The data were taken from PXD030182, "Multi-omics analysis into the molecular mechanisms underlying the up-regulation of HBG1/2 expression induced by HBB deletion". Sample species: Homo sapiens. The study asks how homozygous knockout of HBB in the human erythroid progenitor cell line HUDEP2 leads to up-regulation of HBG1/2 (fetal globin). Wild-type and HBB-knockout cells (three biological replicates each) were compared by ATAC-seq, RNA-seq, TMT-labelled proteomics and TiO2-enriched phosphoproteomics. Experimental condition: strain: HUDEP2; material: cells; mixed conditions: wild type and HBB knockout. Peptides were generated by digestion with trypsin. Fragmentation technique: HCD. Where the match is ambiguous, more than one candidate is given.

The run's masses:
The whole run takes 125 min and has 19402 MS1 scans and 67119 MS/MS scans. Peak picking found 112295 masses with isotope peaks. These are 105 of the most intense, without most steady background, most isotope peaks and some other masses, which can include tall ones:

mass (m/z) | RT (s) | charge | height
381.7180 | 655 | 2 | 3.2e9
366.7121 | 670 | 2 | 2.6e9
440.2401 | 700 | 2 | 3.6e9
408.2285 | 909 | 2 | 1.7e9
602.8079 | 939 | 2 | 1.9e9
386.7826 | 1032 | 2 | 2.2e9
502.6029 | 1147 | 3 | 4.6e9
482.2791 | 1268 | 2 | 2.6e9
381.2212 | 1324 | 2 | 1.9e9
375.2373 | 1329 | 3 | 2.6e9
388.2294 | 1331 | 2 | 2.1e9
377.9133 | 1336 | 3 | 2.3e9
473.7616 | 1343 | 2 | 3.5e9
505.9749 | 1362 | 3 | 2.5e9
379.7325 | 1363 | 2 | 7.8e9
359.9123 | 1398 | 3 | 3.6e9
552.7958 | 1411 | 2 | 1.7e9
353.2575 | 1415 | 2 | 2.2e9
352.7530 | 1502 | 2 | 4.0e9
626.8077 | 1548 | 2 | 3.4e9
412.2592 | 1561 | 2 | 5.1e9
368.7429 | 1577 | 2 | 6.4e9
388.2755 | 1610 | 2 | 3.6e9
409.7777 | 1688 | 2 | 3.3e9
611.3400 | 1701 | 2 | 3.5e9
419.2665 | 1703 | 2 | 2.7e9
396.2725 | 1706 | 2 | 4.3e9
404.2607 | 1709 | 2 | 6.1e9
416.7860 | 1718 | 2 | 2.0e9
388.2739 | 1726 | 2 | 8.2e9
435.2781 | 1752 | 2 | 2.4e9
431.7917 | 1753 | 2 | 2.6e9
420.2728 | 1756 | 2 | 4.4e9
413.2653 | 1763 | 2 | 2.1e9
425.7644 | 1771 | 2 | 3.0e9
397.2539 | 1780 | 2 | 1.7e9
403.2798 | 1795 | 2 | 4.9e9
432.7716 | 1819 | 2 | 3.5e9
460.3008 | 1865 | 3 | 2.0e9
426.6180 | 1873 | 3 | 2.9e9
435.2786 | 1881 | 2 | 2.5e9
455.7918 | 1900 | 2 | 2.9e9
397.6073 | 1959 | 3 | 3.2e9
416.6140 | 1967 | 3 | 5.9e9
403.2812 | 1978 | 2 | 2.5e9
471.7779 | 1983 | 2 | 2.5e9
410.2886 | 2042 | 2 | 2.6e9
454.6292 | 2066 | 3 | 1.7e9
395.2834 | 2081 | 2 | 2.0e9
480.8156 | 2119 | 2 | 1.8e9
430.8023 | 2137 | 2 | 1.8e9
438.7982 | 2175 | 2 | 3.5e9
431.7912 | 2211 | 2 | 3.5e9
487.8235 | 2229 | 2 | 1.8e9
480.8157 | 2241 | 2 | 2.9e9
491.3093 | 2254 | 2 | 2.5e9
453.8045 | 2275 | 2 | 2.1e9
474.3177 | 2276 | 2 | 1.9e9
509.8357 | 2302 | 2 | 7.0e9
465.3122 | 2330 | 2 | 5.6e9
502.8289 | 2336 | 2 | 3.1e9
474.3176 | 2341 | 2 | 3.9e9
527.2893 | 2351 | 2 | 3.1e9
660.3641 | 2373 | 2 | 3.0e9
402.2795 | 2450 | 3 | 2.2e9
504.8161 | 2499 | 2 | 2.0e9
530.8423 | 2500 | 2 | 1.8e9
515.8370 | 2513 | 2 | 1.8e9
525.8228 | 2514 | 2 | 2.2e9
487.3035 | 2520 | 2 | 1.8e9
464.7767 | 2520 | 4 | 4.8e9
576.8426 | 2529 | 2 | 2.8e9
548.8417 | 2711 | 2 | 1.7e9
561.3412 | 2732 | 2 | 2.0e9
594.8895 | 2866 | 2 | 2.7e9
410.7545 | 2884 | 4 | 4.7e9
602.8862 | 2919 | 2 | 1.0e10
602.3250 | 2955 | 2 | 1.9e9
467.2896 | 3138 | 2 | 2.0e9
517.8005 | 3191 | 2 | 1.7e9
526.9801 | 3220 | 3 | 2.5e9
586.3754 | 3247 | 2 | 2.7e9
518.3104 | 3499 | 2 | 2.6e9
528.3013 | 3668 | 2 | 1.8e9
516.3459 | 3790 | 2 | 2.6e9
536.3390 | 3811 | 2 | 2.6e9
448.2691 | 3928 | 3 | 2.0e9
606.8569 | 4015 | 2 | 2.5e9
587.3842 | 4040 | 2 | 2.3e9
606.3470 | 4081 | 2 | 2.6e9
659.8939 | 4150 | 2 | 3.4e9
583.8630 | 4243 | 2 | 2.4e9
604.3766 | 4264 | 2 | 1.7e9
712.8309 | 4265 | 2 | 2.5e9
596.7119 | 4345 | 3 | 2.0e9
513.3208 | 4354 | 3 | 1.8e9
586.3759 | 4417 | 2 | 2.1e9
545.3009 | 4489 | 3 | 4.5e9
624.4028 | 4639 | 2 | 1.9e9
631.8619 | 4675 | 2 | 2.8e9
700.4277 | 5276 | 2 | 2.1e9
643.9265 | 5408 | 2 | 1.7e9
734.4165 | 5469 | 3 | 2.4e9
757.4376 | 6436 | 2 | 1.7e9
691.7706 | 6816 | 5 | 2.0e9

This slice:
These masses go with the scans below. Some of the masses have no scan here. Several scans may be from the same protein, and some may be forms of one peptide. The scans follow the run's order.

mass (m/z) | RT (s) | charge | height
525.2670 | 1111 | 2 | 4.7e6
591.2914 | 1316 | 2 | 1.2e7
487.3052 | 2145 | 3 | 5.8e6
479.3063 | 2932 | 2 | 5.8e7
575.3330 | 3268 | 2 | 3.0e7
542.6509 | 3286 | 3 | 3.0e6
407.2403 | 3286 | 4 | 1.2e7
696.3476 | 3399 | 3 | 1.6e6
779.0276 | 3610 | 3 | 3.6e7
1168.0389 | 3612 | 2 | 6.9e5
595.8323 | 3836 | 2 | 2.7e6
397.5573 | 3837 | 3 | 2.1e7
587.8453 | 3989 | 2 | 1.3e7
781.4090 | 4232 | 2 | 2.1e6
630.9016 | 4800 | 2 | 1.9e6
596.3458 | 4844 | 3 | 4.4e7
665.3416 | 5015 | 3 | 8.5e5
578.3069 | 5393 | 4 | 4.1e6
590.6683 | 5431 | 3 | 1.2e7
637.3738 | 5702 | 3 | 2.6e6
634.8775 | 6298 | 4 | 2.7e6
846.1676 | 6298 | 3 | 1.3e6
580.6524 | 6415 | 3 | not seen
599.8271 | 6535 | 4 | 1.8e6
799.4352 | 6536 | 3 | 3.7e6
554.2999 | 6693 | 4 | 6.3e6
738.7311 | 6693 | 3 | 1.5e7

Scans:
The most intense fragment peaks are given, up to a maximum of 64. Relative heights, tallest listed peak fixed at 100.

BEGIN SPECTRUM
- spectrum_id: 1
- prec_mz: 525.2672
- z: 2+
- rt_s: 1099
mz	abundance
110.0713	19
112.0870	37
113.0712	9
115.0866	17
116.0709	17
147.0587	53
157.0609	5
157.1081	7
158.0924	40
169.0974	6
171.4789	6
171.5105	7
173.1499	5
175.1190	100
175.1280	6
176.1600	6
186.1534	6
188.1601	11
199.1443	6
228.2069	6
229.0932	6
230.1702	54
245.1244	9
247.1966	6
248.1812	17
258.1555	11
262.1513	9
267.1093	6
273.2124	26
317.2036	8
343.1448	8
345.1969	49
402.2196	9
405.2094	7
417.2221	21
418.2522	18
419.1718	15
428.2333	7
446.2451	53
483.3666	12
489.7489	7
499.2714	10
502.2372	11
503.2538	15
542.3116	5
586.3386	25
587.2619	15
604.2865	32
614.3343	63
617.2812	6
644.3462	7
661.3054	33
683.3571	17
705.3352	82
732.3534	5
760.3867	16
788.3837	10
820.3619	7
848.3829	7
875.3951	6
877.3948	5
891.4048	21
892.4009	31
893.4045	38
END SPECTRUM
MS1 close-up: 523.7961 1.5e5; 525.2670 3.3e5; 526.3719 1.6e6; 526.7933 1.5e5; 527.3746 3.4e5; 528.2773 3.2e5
Candidate: [+229.1629]-DTPAC[+71.0371]SR
Confidence: 90%
Ions assigned: 175.1190 (y1), 262.1513 (y2), 604.2865 (y5), 705.3352 (y6), 345.1969 (b1), 446.2451 (b2), 614.3343 (b4), 788.3837 (b5), 157.1081 (y1-H2O), 158.0924 (y1-NH3), 245.1244 (y2-NH3), 419.1718 (y3-NH3), 587.2619 (y5-NH3), 428.2333 (b2-H2O), 317.2036 (a1), 418.2522 (a2), 586.3386 (a4), 760.3867 (a5), 169.0974 (internal-PA), 343.1448 (internal-PAC[+71.0371]), 112.0870 (imm R-NH3), 230.1702 (whole tag)

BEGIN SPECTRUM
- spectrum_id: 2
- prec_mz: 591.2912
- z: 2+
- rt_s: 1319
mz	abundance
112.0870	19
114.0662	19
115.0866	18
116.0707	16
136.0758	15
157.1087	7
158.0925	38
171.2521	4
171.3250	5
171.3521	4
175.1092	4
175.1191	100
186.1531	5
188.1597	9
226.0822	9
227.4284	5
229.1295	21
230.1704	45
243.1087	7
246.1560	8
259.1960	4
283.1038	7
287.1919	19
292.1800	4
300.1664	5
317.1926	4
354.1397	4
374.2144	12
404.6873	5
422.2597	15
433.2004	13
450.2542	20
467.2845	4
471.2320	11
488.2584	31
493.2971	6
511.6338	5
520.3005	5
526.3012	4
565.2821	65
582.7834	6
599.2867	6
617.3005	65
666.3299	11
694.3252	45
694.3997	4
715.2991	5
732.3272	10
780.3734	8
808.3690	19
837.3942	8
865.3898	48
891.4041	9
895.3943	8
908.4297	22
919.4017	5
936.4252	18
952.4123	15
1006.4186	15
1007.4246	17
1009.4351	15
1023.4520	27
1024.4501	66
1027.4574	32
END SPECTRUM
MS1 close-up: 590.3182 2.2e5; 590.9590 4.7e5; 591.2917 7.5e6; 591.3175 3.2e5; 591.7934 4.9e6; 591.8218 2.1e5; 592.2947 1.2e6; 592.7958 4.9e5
Candidate: [TMT6plex]-GYDENGAAR
Confidence: 99%
Ions assigned: 175.1191 (y1), 246.1560 (y2), 317.1926 (y3), 374.2144 (y4), 488.2584 (y5), 617.3005 (y6), 732.3272 (y7), 895.3943 (y8), 287.1919 (b1), 450.2542 (b2), 565.2821 (b3), 694.3252 (b4), 808.3690 (b5), 865.3898 (b6), 936.4252 (b7), 157.1087 (y1-H2O), 158.0925 (y1-NH3), 229.1295 (y2-NH3), 300.1664 (y3-NH3), 471.2320 (y5-NH3), 599.2867 (y6-H2O), 715.2991 (y7-NH3), 919.4017 (b7-NH3), 259.1960 (a1), 422.2597 (a2), 666.3299 (a4), 780.3734 (a5), 837.3942 (a6), 908.4297 (a7), 582.7834 (precursor-NH3^2+), 243.1087 (internal-NGA), 112.0870 (imm R-NH3), 136.0758 (imm Y), 230.1704 (whole tag)

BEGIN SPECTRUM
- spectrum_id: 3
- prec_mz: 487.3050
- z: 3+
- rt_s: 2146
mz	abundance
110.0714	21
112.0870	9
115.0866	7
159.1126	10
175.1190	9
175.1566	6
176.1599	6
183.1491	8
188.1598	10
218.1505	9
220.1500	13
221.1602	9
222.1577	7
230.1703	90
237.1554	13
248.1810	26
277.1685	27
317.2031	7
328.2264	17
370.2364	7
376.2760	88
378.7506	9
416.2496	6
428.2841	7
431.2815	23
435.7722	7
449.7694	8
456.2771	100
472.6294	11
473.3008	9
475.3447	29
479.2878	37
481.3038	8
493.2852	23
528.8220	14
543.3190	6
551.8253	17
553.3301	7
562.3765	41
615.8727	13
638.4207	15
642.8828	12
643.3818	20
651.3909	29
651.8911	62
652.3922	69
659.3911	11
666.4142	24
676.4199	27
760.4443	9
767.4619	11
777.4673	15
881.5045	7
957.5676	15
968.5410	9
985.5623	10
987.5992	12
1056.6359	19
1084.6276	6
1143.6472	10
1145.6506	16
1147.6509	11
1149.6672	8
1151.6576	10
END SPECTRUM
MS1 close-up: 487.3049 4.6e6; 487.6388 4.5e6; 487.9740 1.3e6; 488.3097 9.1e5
Candidate: [TMT6plex]-SRPLTNSVK[TMT6plex]
Confidence: 99%
Ions assigned: 376.2760 (y1), 475.3447 (y2), 562.3765 (y3), 676.4199 (y4), 777.4673 (y5), 987.5992 (y7), 317.2031 (b1), 473.3008 (b2), 237.1554 (b2^2+), 449.7694 (b6^2+), 985.5623 (b7), 493.2852 (b7^2+), 1084.6276 (b8), 659.3911 (y4-NH3), 760.4443 (y5-NH3), 456.2771 (b2-NH3), 553.3301 (b3-NH3), 277.1685 (b3-NH3^2+), 666.4142 (b4-NH3), 767.4619 (b5-NH3), 881.5045 (b6-NH3), 968.5410 (b7-NH3), 957.5676 (a7), 1056.6359 (a8), 481.3038 (precursor-H2O^3+), 112.0870 (imm R-NH3), 230.1703 (whole tag)

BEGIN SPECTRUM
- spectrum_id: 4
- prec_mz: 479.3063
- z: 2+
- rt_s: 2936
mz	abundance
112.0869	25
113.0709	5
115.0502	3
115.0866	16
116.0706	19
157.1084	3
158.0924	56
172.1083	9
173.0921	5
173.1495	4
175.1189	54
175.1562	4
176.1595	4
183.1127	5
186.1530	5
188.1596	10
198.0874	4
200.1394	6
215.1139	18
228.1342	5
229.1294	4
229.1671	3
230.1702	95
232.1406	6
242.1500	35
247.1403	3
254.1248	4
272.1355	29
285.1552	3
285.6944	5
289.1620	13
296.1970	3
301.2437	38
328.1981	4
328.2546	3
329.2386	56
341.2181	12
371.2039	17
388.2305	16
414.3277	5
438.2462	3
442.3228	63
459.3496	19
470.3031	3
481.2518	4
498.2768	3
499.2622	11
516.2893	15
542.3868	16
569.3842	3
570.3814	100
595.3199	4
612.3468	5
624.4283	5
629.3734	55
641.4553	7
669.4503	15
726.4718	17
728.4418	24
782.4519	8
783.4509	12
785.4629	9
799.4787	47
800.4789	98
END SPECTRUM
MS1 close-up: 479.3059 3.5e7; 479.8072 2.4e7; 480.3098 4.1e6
Candidate: [TMT6plex]-VLQVGGR
Confidence: 99%
Ions assigned: 175.1189 (y1), 232.1406 (y2), 289.1620 (y3), 388.2305 (y4), 516.2893 (y5), 629.3734 (y6), 329.2386 (b1), 442.3228 (b2), 570.3814 (b3), 669.4503 (b4), 726.4718 (b5), 157.1084 (y1-H2O), 158.0924 (y1-NH3), 215.1139 (y2-NH3), 272.1355 (y3-NH3), 371.2039 (y4-NH3), 499.2622 (y5-NH3), 612.3468 (y6-NH3), 301.2437 (a1), 414.3277 (a2), 542.3868 (a3), 641.4553 (a4), 470.3031 (precursor-H2O^2+), 115.0502 (internal-GG), 200.1394 (internal-QV-CO), 228.1342 (internal-QV), 242.1500 (internal-LQ), 285.1552 (internal-QVG), 341.2181 (internal-LQV), 112.0869 (imm R-NH3), 230.1702 (whole tag)

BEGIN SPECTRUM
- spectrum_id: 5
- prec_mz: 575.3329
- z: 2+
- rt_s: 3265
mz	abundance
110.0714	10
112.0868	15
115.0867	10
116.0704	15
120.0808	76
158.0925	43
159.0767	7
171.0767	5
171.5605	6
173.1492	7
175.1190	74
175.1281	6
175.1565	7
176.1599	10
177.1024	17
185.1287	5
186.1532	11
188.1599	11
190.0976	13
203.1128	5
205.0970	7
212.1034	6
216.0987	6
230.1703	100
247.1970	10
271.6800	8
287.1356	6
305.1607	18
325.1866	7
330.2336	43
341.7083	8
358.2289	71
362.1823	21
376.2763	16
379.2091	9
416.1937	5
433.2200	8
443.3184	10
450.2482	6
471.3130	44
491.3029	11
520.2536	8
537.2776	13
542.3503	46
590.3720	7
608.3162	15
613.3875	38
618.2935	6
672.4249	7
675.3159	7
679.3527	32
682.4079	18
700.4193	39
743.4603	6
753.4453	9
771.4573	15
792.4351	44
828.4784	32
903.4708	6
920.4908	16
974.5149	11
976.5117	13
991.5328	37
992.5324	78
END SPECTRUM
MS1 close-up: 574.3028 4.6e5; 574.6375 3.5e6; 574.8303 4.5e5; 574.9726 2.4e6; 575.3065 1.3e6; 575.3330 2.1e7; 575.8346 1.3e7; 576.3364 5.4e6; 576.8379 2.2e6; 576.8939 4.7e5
Candidate: [TMT6plex]-QLAASAGFR
Confidence: 99%
Ions assigned: 175.1190 (y1), 379.2091 (y3), 450.2482 (y4), 537.2776 (y5), 608.3162 (y6), 679.3527 (y7), 792.4351 (y8), 358.2289 (b1), 471.3130 (b2), 542.3503 (b3), 613.3875 (b4), 700.4193 (b5), 771.4573 (b6), 828.4784 (b7), 158.0925 (y1-NH3), 305.1607 (y2-NH3), 362.1823 (y3-NH3), 433.2200 (y4-NH3), 520.2536 (y5-NH3), 682.4079 (b5-H2O), 753.4453 (b6-H2O), 330.2336 (a1), 443.3184 (a2), 672.4249 (a5), 743.4603 (a6), 159.0767 (internal-AS), 177.1024 (internal-GF-CO), 185.1287 (internal-LA), 205.0970 (internal-GF), 216.0987 (internal-SAG), 287.1356 (internal-ASAG), 112.0868 (imm R-NH3), 120.0808 (imm F), 230.1703 (whole tag)

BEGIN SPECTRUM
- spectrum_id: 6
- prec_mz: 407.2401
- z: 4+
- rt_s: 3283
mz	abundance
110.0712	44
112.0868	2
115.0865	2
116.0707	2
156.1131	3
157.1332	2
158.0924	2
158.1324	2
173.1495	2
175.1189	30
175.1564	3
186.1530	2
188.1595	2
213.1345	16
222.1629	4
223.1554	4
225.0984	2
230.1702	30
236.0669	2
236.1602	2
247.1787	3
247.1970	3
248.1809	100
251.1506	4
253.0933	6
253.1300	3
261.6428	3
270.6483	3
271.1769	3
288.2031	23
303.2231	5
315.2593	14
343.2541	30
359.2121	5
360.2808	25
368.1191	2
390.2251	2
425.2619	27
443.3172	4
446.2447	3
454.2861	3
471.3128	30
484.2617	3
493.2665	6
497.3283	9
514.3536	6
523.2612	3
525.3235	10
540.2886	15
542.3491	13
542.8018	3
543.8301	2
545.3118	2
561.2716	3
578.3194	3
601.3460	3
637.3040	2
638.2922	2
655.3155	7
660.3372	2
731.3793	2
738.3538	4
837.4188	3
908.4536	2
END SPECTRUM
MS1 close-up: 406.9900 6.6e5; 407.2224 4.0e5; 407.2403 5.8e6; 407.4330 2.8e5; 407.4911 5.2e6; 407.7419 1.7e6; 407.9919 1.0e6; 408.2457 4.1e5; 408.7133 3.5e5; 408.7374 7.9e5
Candidate: [TMT6plex]-RK[TMT6plex]PMDDHLR
Confidence: 98%
Ions assigned: 175.1189 (y1), 288.2031 (y2), 425.2619 (y3), 213.1345 (y3^2+), 540.2886 (y4), 270.6483 (y4^2+), 655.3155 (y5), 543.8301 (b5^2+), 601.3460 (b6^2+), 158.0924 (y1-NH3), 271.1769 (y2-NH3), 523.2612 (y4-NH3), 261.6428 (y4-H2O^2+), 637.3040 (y5-H2O), 638.2922 (y5-NH3), 368.1191 (internal-DDH), 110.0712 (imm H), 112.0868 (imm R-NH3), 230.1702 (whole tag)

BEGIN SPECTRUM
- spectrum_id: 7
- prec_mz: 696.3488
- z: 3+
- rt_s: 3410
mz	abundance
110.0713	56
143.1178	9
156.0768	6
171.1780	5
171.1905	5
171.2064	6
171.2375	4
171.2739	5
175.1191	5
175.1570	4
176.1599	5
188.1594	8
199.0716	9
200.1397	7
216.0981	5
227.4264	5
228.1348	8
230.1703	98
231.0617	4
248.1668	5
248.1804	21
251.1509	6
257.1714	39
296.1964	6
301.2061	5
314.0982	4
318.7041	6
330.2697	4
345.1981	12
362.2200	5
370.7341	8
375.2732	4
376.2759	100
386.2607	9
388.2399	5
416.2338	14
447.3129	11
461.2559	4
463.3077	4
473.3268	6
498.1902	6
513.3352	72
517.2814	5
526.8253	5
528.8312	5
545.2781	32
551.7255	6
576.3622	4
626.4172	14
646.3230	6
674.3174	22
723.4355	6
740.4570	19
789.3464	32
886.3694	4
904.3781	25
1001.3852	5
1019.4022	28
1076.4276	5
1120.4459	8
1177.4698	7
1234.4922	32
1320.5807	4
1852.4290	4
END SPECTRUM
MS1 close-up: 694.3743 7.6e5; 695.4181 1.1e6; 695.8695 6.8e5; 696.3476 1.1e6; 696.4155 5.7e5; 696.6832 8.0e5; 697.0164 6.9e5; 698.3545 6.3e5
Candidate: [TMT6plex]-DAEEDDDTGGINLHK[TMT6plex]
Confidence: 99%
Ions assigned: 376.2759 (y1), 513.3352 (y2), 257.1714 (y2^2+), 626.4172 (y3), 740.4570 (y4), 370.7341 (y4^2+), 345.1981 (b1), 416.2338 (b2), 545.2781 (b3), 674.3174 (b4), 789.3464 (b5), 904.3781 (b6), 1019.4022 (b7), 1120.4459 (b8), 1177.4698 (b9), 1234.4922 (b10), 723.4355 (y4-NH3), 362.2200 (y4-NH3^2+), 886.3694 (b6-H2O), 1001.3852 (b7-H2O), 388.2399 (a2), 517.2814 (a3), 646.3230 (a4), 200.1397 (internal-IN-CO), 216.0981 (internal-TGG), 228.1348 (internal-IN), 231.0617 (internal-DD), 251.1509 (internal-LH), 110.0713 (imm H), 230.1703 (whole tag)

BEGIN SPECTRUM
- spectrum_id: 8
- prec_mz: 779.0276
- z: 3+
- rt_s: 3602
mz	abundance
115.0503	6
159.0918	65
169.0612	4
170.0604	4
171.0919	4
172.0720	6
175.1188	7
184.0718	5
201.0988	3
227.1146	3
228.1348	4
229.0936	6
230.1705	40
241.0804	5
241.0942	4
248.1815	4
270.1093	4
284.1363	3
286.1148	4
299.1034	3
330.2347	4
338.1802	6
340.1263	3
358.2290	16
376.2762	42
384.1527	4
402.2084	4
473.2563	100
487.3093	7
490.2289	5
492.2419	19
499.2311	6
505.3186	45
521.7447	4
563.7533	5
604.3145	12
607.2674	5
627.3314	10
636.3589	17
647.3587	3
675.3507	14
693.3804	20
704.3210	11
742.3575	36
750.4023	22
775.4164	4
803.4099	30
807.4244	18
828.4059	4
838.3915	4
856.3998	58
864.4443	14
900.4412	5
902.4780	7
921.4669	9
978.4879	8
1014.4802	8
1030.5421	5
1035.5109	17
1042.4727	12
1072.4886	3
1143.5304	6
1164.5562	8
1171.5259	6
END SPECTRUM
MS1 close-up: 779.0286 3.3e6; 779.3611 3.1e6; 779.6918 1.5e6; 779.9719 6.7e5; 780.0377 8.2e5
Candidate: [TMT6plex]-QDPGDNWEEGGGGGGGMEK[TMT6plex]
Confidence: 99%
Ions assigned: 376.2762 (y1), 505.3186 (y2), 636.3589 (y3), 693.3804 (y4), 750.4023 (y5), 807.4244 (y6), 864.4443 (y7), 921.4669 (y8), 978.4879 (y9), 1035.5109 (y10), 1164.5562 (y11), 358.2290 (b1), 473.2563 (b2), 627.3314 (b4), 742.3575 (b5), 856.3998 (b6), 1042.4727 (b7), 1171.5259 (b8), 487.3093 (y2-H2O), 838.3915 (b6-H2O), 330.2347 (a1), 828.4059 (a6), 1014.4802 (a7), 1143.5304 (a8), 115.0503 (internal-GG), 172.0720 (internal-GGG), 229.0936 (internal-GGGG), 270.1093 (internal-DPG), 384.1527 (internal-PGDN), 159.0918 (imm W), 230.1705 (whole tag)

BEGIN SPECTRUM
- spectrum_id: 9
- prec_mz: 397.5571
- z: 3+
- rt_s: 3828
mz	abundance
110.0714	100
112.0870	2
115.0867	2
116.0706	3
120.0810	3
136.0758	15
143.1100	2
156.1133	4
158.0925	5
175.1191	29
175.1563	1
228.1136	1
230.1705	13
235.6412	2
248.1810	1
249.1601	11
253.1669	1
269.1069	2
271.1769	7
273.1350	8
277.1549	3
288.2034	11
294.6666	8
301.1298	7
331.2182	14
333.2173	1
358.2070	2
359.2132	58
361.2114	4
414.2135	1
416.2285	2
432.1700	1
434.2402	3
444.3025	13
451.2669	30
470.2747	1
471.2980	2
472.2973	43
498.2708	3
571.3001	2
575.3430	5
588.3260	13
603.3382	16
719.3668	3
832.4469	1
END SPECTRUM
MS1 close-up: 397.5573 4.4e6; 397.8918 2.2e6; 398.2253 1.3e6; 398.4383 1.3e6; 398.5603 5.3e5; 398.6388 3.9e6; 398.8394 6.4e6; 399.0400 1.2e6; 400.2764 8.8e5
Candidate: [TMT6plex]-ELMHYLR
Confidence: 99%
Ions assigned: 175.1191 (y1), 288.2034 (y2), 451.2669 (y3), 588.3260 (y4), 294.6666 (y4^2+), 719.3668 (y5), 832.4469 (y6), 359.2132 (b1), 472.2973 (b2), 603.3382 (b3), 158.0925 (y1-NH3), 271.1769 (y2-NH3), 434.2402 (y3-NH3), 571.3001 (y4-NH3), 331.2182 (a1), 444.3025 (a2), 575.3430 (a3), 249.1601 (internal-YL-CO), 269.1069 (internal-MH), 273.1350 (internal-HY-CO), 277.1549 (internal-YL), 301.1298 (internal-HY), 414.2135 (internal-HYL), 432.1700 (internal-MHY), 110.0714 (imm H), 112.0870 (imm R-NH3), 136.0758 (imm Y), 230.1705 (whole tag)

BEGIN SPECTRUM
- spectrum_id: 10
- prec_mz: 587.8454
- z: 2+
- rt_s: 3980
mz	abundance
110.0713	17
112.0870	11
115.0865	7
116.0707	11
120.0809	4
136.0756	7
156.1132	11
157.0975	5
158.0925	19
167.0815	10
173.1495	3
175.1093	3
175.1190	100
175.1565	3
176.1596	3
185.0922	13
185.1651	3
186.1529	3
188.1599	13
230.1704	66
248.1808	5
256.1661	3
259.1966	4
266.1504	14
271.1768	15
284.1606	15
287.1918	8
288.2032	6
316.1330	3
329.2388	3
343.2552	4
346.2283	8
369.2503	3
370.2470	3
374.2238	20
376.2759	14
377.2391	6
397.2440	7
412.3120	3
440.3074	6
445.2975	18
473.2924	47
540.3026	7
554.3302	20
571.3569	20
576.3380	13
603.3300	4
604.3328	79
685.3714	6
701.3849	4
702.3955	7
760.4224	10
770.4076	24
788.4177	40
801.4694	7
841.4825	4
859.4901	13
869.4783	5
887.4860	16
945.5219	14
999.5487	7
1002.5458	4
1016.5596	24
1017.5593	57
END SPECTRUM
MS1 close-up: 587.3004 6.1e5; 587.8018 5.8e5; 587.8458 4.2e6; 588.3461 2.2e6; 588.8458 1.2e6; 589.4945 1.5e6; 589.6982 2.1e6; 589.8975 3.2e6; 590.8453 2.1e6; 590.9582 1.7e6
Candidate: [TMT6plex]-GSVMPSVIR
Confidence: 99%
Ions assigned: 175.1190 (y1), 288.2032 (y2), 571.3569 (y5), 702.3955 (y6), 801.4694 (y7), 287.1918 (b1), 374.2238 (b2), 473.2924 (b3), 604.3328 (b4), 701.3849 (b5), 788.4177 (b6), 887.4860 (b7), 158.0925 (y1-NH3), 271.1768 (y2-NH3), 370.2470 (y3-NH3), 554.3302 (y5-NH3), 685.3714 (y6-NH3), 770.4076 (b6-H2O), 869.4783 (b7-H2O), 259.1966 (a1), 346.2283 (a2), 445.2975 (a3), 576.3380 (a4), 760.4224 (a6), 859.4901 (a7), 157.0975 (internal-PS-CO), 167.0815 (internal-PS-H2O), 185.0922 (internal-PS), 266.1504 (internal-PSV-H2O), 284.1606 (internal-PSV), 316.1330 (internal-MPS), 397.2440 (internal-PSVI), 112.0870 (imm R-NH3), 230.1704 (whole tag)

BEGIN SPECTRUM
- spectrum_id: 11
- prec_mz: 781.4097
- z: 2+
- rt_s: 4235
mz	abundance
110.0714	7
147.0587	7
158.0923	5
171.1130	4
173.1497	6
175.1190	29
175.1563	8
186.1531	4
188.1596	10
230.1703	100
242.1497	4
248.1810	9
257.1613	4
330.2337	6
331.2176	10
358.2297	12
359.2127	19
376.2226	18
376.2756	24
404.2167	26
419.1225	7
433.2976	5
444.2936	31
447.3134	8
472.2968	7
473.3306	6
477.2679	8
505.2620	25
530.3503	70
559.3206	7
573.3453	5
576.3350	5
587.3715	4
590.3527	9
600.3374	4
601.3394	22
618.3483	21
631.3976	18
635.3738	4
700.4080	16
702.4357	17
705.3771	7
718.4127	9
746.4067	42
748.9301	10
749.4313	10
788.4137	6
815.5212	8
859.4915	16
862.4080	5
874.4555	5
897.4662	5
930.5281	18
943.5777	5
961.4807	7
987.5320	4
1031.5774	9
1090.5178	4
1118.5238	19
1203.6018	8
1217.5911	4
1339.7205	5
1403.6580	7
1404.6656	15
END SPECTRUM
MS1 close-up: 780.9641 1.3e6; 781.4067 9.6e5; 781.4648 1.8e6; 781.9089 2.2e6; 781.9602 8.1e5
Candidate: [+229.1629]-ELEVC[+71.0371]EDVAVR
Confidence: 90%
Ions assigned: 175.1190 (y1), 444.2936 (y4), 559.3206 (y5), 862.4080 (y7), 961.4807 (y8), 1090.5178 (y9), 1203.6018 (y10), 359.2127 (b1), 472.2968 (b2), 601.3394 (b3), 700.4080 (b4), 874.4555 (b5), 1118.5238 (b7), 1217.5911 (b8), 158.0923 (y1-NH3), 257.1613 (y2-NH3), 331.2176 (a1), 573.3453 (a3), 419.1225 (internal-C[+71.0371]ED), 230.1703 (whole tag)

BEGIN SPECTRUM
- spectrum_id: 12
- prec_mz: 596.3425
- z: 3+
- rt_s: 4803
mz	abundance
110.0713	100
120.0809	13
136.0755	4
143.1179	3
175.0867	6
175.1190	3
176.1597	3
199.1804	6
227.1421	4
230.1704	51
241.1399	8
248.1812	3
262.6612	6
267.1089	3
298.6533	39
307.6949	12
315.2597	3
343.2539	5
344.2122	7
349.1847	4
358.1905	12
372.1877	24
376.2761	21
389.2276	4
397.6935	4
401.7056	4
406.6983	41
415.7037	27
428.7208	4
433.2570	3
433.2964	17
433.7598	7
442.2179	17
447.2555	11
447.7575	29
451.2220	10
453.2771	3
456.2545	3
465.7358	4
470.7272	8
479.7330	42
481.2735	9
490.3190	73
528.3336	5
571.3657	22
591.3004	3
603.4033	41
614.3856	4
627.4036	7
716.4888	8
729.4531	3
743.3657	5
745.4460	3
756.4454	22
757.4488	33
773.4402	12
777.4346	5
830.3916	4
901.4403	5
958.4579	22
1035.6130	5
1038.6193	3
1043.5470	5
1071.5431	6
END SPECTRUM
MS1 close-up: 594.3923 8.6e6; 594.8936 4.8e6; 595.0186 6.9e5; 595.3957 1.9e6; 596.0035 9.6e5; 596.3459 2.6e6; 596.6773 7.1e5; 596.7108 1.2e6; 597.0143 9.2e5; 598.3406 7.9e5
Candidate: [TMT6plex]-NHDFSAGLIIGGK[TMT6plex]
Confidence: 90%
Ions assigned: 376.2761 (y1), 433.2964 (y2), 490.3190 (y3), 603.4033 (y4), 716.4888 (y5), 344.2122 (b1), 481.2735 (b2), 241.1399 (b2^2+), 298.6533 (b3^2+), 743.3657 (b4), 372.1877 (b4^2+), 415.7037 (b5^2+), 901.4403 (b6), 451.2220 (b6^2+), 958.4579 (b7), 479.7330 (b7^2+), 1071.5431 (b8), 406.6983 (b5-H2O^2+), 442.2179 (b6-H2O^2+), 470.7272 (b7-H2O^2+), 453.2771 (a2), 1043.5470 (a8), 110.0713 (imm H), 120.0809 (imm F), 230.1704 (whole tag)

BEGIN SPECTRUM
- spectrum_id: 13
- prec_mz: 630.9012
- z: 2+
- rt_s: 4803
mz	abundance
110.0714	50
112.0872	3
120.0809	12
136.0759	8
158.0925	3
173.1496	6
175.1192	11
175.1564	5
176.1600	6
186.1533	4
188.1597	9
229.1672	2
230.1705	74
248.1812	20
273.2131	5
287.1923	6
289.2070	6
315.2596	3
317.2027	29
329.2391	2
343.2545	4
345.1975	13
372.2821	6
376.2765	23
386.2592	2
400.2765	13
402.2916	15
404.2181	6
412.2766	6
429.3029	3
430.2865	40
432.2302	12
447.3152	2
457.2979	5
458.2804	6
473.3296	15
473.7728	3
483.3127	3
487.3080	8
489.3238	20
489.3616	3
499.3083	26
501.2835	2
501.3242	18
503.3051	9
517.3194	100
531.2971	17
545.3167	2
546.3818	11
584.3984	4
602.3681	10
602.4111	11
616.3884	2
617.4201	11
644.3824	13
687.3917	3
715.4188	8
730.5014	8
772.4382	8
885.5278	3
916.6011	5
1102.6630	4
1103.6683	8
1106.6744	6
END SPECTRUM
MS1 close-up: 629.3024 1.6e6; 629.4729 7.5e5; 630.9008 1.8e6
Candidate: [TMT6plex]-DSVLAGLK[TMT6plex]
Confidence: 99%
Ions assigned: 376.2765 (y1), 489.3616 (y2), 546.3818 (y3), 617.4201 (y4), 730.5014 (y5), 916.6011 (y7), 345.1975 (b1), 432.2302 (b2), 531.2971 (b3), 644.3824 (b4), 715.4188 (b5), 772.4382 (b6), 885.5278 (b7), 317.2027 (a1), 503.3051 (a3), 616.3884 (a4), 230.1705 (whole tag)

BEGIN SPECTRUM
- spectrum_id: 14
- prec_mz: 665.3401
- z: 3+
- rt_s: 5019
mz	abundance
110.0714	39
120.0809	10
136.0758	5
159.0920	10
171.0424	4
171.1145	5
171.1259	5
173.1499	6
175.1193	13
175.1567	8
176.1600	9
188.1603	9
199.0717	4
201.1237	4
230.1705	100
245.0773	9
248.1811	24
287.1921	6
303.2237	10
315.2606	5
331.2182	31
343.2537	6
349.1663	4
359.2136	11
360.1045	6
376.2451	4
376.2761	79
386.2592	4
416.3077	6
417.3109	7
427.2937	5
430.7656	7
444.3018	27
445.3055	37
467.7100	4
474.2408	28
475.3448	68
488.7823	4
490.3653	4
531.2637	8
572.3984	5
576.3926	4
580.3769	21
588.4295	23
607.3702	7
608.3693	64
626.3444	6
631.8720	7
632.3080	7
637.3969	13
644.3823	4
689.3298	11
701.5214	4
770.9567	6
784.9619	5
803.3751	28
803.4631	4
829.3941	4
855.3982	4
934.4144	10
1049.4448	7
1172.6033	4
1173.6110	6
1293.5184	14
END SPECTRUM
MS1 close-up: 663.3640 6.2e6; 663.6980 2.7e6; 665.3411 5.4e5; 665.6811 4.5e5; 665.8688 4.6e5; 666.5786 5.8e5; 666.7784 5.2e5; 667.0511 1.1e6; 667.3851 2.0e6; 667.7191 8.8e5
Candidate: [TMT6plex]-EN[Deamidated]GTGNMDEDLLVK[TMT6plex]
Confidence: 90%
Ions assigned: 376.2761 (y1), 475.3448 (y2), 588.4295 (y3), 701.5214 (y4), 359.2136 (b1), 474.2408 (b2), 531.2637 (b3), 632.3080 (b4), 689.3298 (b5), 803.3751 (b6), 934.4144 (b7), 1049.4448 (b8), 1293.5184 (b10), 331.2182 (a1), 360.1045 (internal-DED), 230.1705 (whole tag)

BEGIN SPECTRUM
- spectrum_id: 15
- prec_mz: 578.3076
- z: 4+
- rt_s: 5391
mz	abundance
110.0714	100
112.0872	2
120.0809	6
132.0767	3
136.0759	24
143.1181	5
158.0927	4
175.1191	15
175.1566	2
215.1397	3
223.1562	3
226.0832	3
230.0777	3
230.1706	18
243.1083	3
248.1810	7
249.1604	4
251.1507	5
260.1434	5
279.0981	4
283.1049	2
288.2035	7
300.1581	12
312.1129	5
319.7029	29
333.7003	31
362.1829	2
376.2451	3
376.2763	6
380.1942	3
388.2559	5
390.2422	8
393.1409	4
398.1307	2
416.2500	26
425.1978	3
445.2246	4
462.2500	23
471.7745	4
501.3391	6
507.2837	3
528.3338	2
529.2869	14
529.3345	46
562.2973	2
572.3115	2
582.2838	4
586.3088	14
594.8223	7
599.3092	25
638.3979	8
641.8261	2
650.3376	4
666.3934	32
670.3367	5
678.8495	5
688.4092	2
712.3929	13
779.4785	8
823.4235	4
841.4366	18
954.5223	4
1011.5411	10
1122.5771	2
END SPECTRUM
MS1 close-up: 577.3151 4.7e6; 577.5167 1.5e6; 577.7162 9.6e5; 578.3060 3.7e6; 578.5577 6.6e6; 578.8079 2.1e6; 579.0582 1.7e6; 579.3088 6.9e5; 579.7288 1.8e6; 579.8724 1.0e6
Candidate: [+229.1629]-WLHIYDNQGIELHC[+71.0371]IR
Confidence: 90%
Ions assigned: 175.1191 (y1), 288.2035 (y2), 462.2500 (y3), 599.3092 (y4), 300.1581 (y4^2+), 712.3929 (y5), 841.4366 (y6), 954.5223 (y7), 1011.5411 (y8), 416.2500 (b1), 529.3345 (b2), 666.3934 (b3), 333.7003 (b3^2+), 779.4785 (b4), 390.2422 (b4^2+), 471.7745 (b5^2+), 529.2869 (b6^2+), 586.3088 (b7^2+), 650.3376 (b8^2+), 678.8495 (b9^2+), 158.0927 (y1-NH3), 445.2246 (y3-NH3), 582.2838 (y4-NH3), 823.4235 (y6-H2O), 1122.5771 (y9-NH3), 641.8261 (b8-NH3^2+), 670.3367 (b9-NH3^2+), 388.2559 (a1), 501.3391 (a2), 638.3979 (a3), 223.1562 (internal-LH-CO), 230.0777 (internal-DN), 243.1083 (internal-NQ), 251.1507 (internal-LH), 279.0981 (internal-YD), 312.1129 (internal-HC[+71.0371]), 362.1829 (internal-ELH-H2O), 380.1942 (internal-ELH), 393.1409 (internal-YDN), 425.1978 (internal-LHC[+71.0371]), 110.0714 (imm H), 112.0872 (imm R-NH3), 136.0759 (imm Y), 230.1706 (whole tag)

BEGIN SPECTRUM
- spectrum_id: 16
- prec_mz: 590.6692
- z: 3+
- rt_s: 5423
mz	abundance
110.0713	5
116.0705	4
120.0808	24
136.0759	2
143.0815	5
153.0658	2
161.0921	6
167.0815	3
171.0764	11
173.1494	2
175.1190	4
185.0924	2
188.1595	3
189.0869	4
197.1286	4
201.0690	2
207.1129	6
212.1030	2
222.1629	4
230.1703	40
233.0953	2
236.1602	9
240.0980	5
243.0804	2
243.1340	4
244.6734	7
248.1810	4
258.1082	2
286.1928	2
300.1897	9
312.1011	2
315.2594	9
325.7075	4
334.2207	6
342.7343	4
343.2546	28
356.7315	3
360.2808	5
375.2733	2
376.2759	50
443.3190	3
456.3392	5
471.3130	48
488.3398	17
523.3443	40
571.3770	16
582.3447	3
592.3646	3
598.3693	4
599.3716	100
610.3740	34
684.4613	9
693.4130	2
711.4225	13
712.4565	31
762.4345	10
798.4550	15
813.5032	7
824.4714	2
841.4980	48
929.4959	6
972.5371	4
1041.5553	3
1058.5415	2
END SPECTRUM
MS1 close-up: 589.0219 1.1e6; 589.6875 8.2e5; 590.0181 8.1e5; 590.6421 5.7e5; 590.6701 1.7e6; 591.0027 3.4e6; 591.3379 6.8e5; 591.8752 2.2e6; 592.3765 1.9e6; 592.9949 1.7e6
Candidate: [TMT6plex]-IQQIEMSTSFK[TMT6plex]
Confidence: 99%
Ions assigned: 376.2759 (y1), 523.3443 (y2), 610.3740 (y3), 711.4225 (y4), 798.4550 (y5), 929.4959 (y6), 1058.5415 (y7), 343.2546 (b1), 471.3130 (b2), 599.3716 (b3), 712.4565 (b4), 841.4980 (b5), 972.5371 (b6), 592.3646 (y3-H2O), 693.4130 (y4-H2O), 582.3447 (b3-NH3), 824.4714 (b5-NH3), 1041.5553 (b7-H2O), 315.2594 (a1), 443.3190 (a2), 571.3770 (a3), 684.4613 (a4), 813.5032 (a5), 161.0921 (internal-ST-CO), 171.0764 (internal-ST-H2O), 189.0869 (internal-ST), 243.1340 (internal-IE), 120.0808 (imm F), 230.1703 (whole tag)

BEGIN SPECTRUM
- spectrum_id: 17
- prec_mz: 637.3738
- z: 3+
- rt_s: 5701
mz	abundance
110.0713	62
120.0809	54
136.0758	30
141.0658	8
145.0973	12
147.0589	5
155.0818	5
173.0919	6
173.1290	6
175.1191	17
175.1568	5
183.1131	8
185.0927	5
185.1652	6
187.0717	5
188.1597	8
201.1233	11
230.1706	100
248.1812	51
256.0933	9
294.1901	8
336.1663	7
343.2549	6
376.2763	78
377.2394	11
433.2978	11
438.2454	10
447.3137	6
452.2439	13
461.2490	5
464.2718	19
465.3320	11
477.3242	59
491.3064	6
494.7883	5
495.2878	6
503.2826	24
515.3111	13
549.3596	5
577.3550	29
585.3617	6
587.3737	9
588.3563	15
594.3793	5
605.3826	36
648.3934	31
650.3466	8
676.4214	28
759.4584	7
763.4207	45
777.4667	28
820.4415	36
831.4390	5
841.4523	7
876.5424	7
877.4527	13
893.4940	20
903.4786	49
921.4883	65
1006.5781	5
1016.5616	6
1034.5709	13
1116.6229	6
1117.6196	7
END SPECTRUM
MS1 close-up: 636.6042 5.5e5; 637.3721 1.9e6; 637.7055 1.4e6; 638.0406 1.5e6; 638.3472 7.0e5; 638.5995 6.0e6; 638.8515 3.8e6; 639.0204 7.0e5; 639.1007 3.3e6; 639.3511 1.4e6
Candidate: [TMT6plex]-FSLADGTIVTAQTK[TMT6plex]
Confidence: 99%
Ions assigned: 376.2763 (y1), 477.3242 (y2), 605.3826 (y3), 676.4214 (y4), 777.4667 (y5), 876.5424 (y6), 377.2394 (b1), 464.2718 (b2), 577.3550 (b3), 648.3934 (b4), 763.4207 (b5), 820.4415 (b6), 921.4883 (b7), 1034.5709 (b8), 587.3737 (y3-H2O), 588.3563 (y3-NH3), 294.1901 (y3-H2O^2+), 759.4584 (y5-H2O), 903.4786 (b7-H2O), 1016.5616 (b8-H2O), 549.3596 (a3), 893.4940 (a7), 1006.5781 (a8), 145.0973 (internal-TA-CO), 155.0818 (internal-TA-H2O), 173.0919 (internal-TA), 173.1290 (internal-SL-CO), 183.1131 (internal-SL-H2O), 187.0717 (internal-AD), 201.1233 (internal-SL), 120.0809 (imm F), 230.1706 (whole tag)

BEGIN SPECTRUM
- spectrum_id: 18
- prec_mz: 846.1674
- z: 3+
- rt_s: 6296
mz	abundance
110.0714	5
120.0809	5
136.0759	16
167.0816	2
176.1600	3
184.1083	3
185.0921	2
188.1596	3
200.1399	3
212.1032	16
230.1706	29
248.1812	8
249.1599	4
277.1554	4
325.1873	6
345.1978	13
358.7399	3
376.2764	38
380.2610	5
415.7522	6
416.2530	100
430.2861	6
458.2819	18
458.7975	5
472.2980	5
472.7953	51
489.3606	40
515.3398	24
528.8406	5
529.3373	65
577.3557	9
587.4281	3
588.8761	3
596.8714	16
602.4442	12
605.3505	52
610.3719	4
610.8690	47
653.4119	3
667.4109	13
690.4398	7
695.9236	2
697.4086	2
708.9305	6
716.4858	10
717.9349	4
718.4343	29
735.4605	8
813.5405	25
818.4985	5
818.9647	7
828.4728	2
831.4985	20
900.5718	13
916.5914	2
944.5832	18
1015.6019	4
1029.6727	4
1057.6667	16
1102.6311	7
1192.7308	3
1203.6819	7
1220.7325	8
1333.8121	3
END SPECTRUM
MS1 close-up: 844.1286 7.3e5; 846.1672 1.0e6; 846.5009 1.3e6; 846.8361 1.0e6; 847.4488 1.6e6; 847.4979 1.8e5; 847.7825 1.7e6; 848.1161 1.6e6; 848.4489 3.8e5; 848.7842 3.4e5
Candidate: [TMT6plex]-K[TMT6plex]EDLIYLTSDSPNILK[TMT6plex]
Confidence: 99%
Ions assigned: 376.2764 (y1), 489.3606 (y2), 602.4442 (y3), 716.4858 (y4), 813.5405 (y5), 900.5718 (y6), 1015.6019 (y7), 1102.6311 (y8), 1203.6819 (y9), 587.4281 (b1), 358.7399 (b2^2+), 831.4985 (b3), 416.2530 (b3^2+), 944.5832 (b4), 472.7953 (b4^2+), 1057.6667 (b5), 529.3373 (b5^2+), 1220.7325 (b6), 610.8690 (b6^2+), 1333.8121 (b7), 667.4109 (b7^2+), 717.9349 (b8^2+), 818.9647 (b10^2+), 708.9305 (b8-H2O^2+), 916.5914 (a4), 1029.6727 (a5), 1192.7308 (a6), 167.0816 (internal-SP-H2O), 184.1083 (internal-PN-CO), 185.0921 (internal-SP), 212.1032 (internal-PN), 249.1599 (internal-IY-CO), 277.1554 (internal-IY), 325.1873 (internal-PNI), 136.0759 (imm Y), 230.1706 (whole tag)

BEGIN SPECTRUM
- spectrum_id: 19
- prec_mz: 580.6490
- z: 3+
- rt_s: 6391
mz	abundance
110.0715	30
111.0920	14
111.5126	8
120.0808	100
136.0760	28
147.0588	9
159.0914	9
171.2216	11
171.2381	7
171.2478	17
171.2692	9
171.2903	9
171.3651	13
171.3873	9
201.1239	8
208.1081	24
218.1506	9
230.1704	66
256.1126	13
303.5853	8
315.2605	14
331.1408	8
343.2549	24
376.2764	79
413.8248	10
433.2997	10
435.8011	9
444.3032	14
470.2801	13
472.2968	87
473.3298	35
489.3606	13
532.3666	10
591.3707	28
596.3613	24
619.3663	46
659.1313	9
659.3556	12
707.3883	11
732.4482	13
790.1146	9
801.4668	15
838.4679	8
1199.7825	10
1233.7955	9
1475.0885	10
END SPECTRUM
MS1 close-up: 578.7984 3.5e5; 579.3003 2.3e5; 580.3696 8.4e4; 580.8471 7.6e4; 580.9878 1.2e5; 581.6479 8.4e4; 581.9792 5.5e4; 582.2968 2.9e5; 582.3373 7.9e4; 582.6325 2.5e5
Candidate: unknown

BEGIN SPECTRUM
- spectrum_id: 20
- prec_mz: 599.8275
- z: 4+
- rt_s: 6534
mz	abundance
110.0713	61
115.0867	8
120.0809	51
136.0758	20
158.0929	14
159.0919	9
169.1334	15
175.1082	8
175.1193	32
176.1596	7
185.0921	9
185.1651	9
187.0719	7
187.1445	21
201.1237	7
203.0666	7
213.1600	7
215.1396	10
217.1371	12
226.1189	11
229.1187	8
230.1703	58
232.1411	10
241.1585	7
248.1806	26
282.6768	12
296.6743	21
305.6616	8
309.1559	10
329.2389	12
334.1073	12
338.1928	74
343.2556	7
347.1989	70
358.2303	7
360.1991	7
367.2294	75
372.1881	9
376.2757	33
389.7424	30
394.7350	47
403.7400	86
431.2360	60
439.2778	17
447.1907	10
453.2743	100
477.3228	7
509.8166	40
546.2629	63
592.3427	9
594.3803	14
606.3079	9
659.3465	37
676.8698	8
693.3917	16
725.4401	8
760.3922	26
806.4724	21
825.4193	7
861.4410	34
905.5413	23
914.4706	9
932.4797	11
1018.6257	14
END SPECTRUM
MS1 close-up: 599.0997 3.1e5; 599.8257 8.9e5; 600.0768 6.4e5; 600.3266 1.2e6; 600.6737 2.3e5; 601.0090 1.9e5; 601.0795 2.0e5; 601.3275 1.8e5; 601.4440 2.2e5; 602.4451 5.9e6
Candidate: [TMT6plex]-HPQTIVLMSDLATTLDAQGR
Confidence: 99%
Ions assigned: 175.1193 (y1), 232.1411 (y2), 360.1991 (y3), 431.2360 (y4), 546.2629 (y5), 659.3465 (y6), 760.3922 (y7), 861.4410 (y8), 932.4797 (y9), 367.2294 (b1), 592.3427 (b3), 296.6743 (b3^2+), 693.3917 (b4), 347.1989 (b4^2+), 806.4724 (b5), 403.7400 (b5^2+), 905.5413 (b6), 453.2743 (b6^2+), 1018.6257 (b7), 509.8166 (b7^2+), 158.0929 (y1-NH3), 372.1881 (y7-NH3^2+), 914.4706 (y9-H2O), 338.1928 (b4-H2O^2+), 394.7350 (b5-H2O^2+), 185.1651 (internal-IV-CO), 187.0719 (internal-DA), 187.1445 (internal-TI-CO), 201.1237 (internal-DL-CO), 203.0666 (internal-SD), 213.1600 (internal-IV), 215.1396 (internal-TI), 226.1189 (internal-PQ), 229.1187 (internal-DL), 334.1073 (internal-MSD), 447.1907 (internal-LMSD), 110.0713 (imm H), 230.1703 (whole tag)

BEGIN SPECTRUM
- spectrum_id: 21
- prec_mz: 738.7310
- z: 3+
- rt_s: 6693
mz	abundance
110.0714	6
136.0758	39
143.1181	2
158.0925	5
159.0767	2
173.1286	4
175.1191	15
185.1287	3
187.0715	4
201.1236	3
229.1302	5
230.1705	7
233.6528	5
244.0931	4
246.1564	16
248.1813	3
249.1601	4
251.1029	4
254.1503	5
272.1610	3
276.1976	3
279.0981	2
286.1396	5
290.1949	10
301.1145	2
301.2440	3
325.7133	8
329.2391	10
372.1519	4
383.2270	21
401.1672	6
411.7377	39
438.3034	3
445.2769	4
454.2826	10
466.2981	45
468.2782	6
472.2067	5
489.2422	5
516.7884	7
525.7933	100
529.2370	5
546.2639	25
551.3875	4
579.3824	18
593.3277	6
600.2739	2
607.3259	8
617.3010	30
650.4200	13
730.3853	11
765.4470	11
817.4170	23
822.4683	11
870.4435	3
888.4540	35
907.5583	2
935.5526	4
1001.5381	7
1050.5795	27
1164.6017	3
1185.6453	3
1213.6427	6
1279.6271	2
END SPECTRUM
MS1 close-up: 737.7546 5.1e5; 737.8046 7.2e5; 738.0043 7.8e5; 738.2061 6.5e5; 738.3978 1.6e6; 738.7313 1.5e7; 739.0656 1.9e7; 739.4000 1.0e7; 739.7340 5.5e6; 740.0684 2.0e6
Candidate: [TMT6plex]-VHIADGLDYIASLAGGGEAR
Confidence: 99%
Ions assigned: 175.1191 (y1), 246.1564 (y2), 489.2422 (y5), 546.2639 (y6), 617.3010 (y7), 730.3853 (y8), 817.4170 (y9), 888.4540 (y10), 1001.5381 (y11), 1164.6017 (y12), 1279.6271 (y13), 329.2391 (b1), 466.2981 (b2), 233.6528 (b2^2+), 579.3824 (b3), 290.1949 (b3^2+), 650.4200 (b4), 325.7133 (b4^2+), 765.4470 (b5), 383.2270 (b5^2+), 822.4683 (b6), 411.7377 (b6^2+), 935.5526 (b7), 468.2782 (b7^2+), 1050.5795 (b8), 525.7933 (b8^2+), 1213.6427 (b9), 607.3259 (b9^2+), 158.0925 (y1-NH3), 229.1302 (y2-NH3), 529.2370 (y6-NH3), 600.2739 (y7-NH3), 870.4435 (y10-H2O), 516.7884 (b8-H2O^2+), 301.2440 (a1), 438.3034 (a2), 551.3875 (a3), 907.5583 (a7), 1185.6453 (a9), 159.0767 (internal-AS), 173.1286 (internal-SL-CO), 185.1287 (internal-IA), 187.0715 (internal-AD), 201.1236 (internal-SL), 244.0931 (internal-ADG), 251.1029 (internal-DY-CO), 254.1503 (internal-IAS-H2O), 272.1610 (internal-IAS), 279.0981 (internal-DY), 286.1396 (internal-DGL), 301.1145 (internal-GGGE), 401.1672 (internal-DGLD), 110.0714 (imm H), 136.0758 (imm Y), 230.1705 (whole tag)

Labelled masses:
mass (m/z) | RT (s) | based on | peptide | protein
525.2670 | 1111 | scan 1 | [+229.1629]-DTPAC[+71.0371]SR | NCAPD3
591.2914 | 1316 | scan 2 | [TMT6plex]-GYDENGAAR | MBOAT2
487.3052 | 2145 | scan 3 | [TMT6plex]-SRPLTNSVK[TMT6plex] | TTC19
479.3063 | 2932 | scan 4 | [TMT6plex]-VLQVGGR | METTL13
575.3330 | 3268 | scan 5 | [TMT6plex]-QLAASAGFR | METTL13
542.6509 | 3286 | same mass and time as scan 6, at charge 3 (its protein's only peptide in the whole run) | [TMT6plex]-RK[TMT6plex]PMDDHLR | CEP20 (rests on one peptide)
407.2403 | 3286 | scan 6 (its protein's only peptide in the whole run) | [TMT6plex]-RK[TMT6plex]PMDDHLR | CEP20 (rests on one peptide)
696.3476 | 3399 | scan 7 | [TMT6plex]-DAEEDDDTGGINLHK[TMT6plex] | DDX10
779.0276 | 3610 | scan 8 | [TMT6plex]-QDPGDNWEEGGGGGGGMEK[TMT6plex] | CDV3
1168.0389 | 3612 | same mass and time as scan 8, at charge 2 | [TMT6plex]-QDPGDNWEEGGGGGGGMEK[TMT6plex] | CDV3
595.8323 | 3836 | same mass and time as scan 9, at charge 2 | [TMT6plex]-ELMHYLR | NCAPD3
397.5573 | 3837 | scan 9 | [TMT6plex]-ELMHYLR | NCAPD3
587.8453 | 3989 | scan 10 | [TMT6plex]-GSVMPSVIR | NCAPD3
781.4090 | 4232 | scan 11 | [+229.1629]-ELEVC[+71.0371]EDVAVR | NCAPD3
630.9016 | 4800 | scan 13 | [TMT6plex]-DSVLAGLK[TMT6plex] | METTL13
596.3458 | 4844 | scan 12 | [TMT6plex]-NHDFSAGLIIGGK[TMT6plex] | DDX10
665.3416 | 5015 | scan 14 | [TMT6plex]-EN[Deamidated]GTGNMDEDLLVK[TMT6plex] | NCAPD3
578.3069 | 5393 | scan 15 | [+229.1629]-WLHIYDNQGIELHC[+71.0371]IR | WDR46
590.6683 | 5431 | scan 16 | [TMT6plex]-IQQIEMSTSFK[TMT6plex] | MBOAT2
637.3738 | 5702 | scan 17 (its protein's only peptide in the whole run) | [TMT6plex]-FSLADGTIVTAQTK[TMT6plex] | NCOA3 (rests on one peptide)
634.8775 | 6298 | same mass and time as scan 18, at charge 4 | [TMT6plex]-K[TMT6plex]EDLIYLTSDSPNILK[TMT6plex] | TRMT10A
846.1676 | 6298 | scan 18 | [TMT6plex]-K[TMT6plex]EDLIYLTSDSPNILK[TMT6plex] | TRMT10A
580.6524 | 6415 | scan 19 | unlabelled | -
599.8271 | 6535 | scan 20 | [TMT6plex]-HPQTIVLMSDLATTLDAQGR | TTC19
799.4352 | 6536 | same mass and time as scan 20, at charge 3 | [TMT6plex]-HPQTIVLMSDLATTLDAQGR | TTC19
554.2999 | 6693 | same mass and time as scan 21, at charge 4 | [TMT6plex]-VHIADGLDYIASLAGGGEAR | METTL13
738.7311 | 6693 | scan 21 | [TMT6plex]-VHIADGLDYIASLAGGGEAR | METTL13

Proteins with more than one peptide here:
- Scans 1, 9, 10, 11 and 14: 5 peptides of Condensin-2 complex subunit D3 (NCAPD3, P42695). These scans cover residues 842-855, 912-920, 948-958, 1222-1228 and 1480-1486 of its 1498 residues.
- Scans 2 and 16: 2 peptides of Membrane-bound glycerophospholipid O-acyltransferase 2 (MBOAT2, Q6ZWT7). These scans cover residues 308-316 and 325-335 of its 520 residues.
- Scans 3 and 20: 2 peptides of Tetratricopeptide repeat protein 19, mitochondrial (TTC19, Q6DKK2). These scans cover residues 275-294 and 371-379 of its 380 residues.
- Scans 4, 5, 13 and 21: 4 peptides of eEF1A lysine and N-terminal methyltransferase (METTL13, Q8N6R0). These scans cover residues 149-155, 323-331, 547-566 and 624-631 of its 699 residues.
- Scans 7 and 12: 2 peptides of Probable ATP-dependent RNA helicase DDX10 (DDX10, Q13206). These scans cover residues 167-179 and 710-724 of its 875 residues.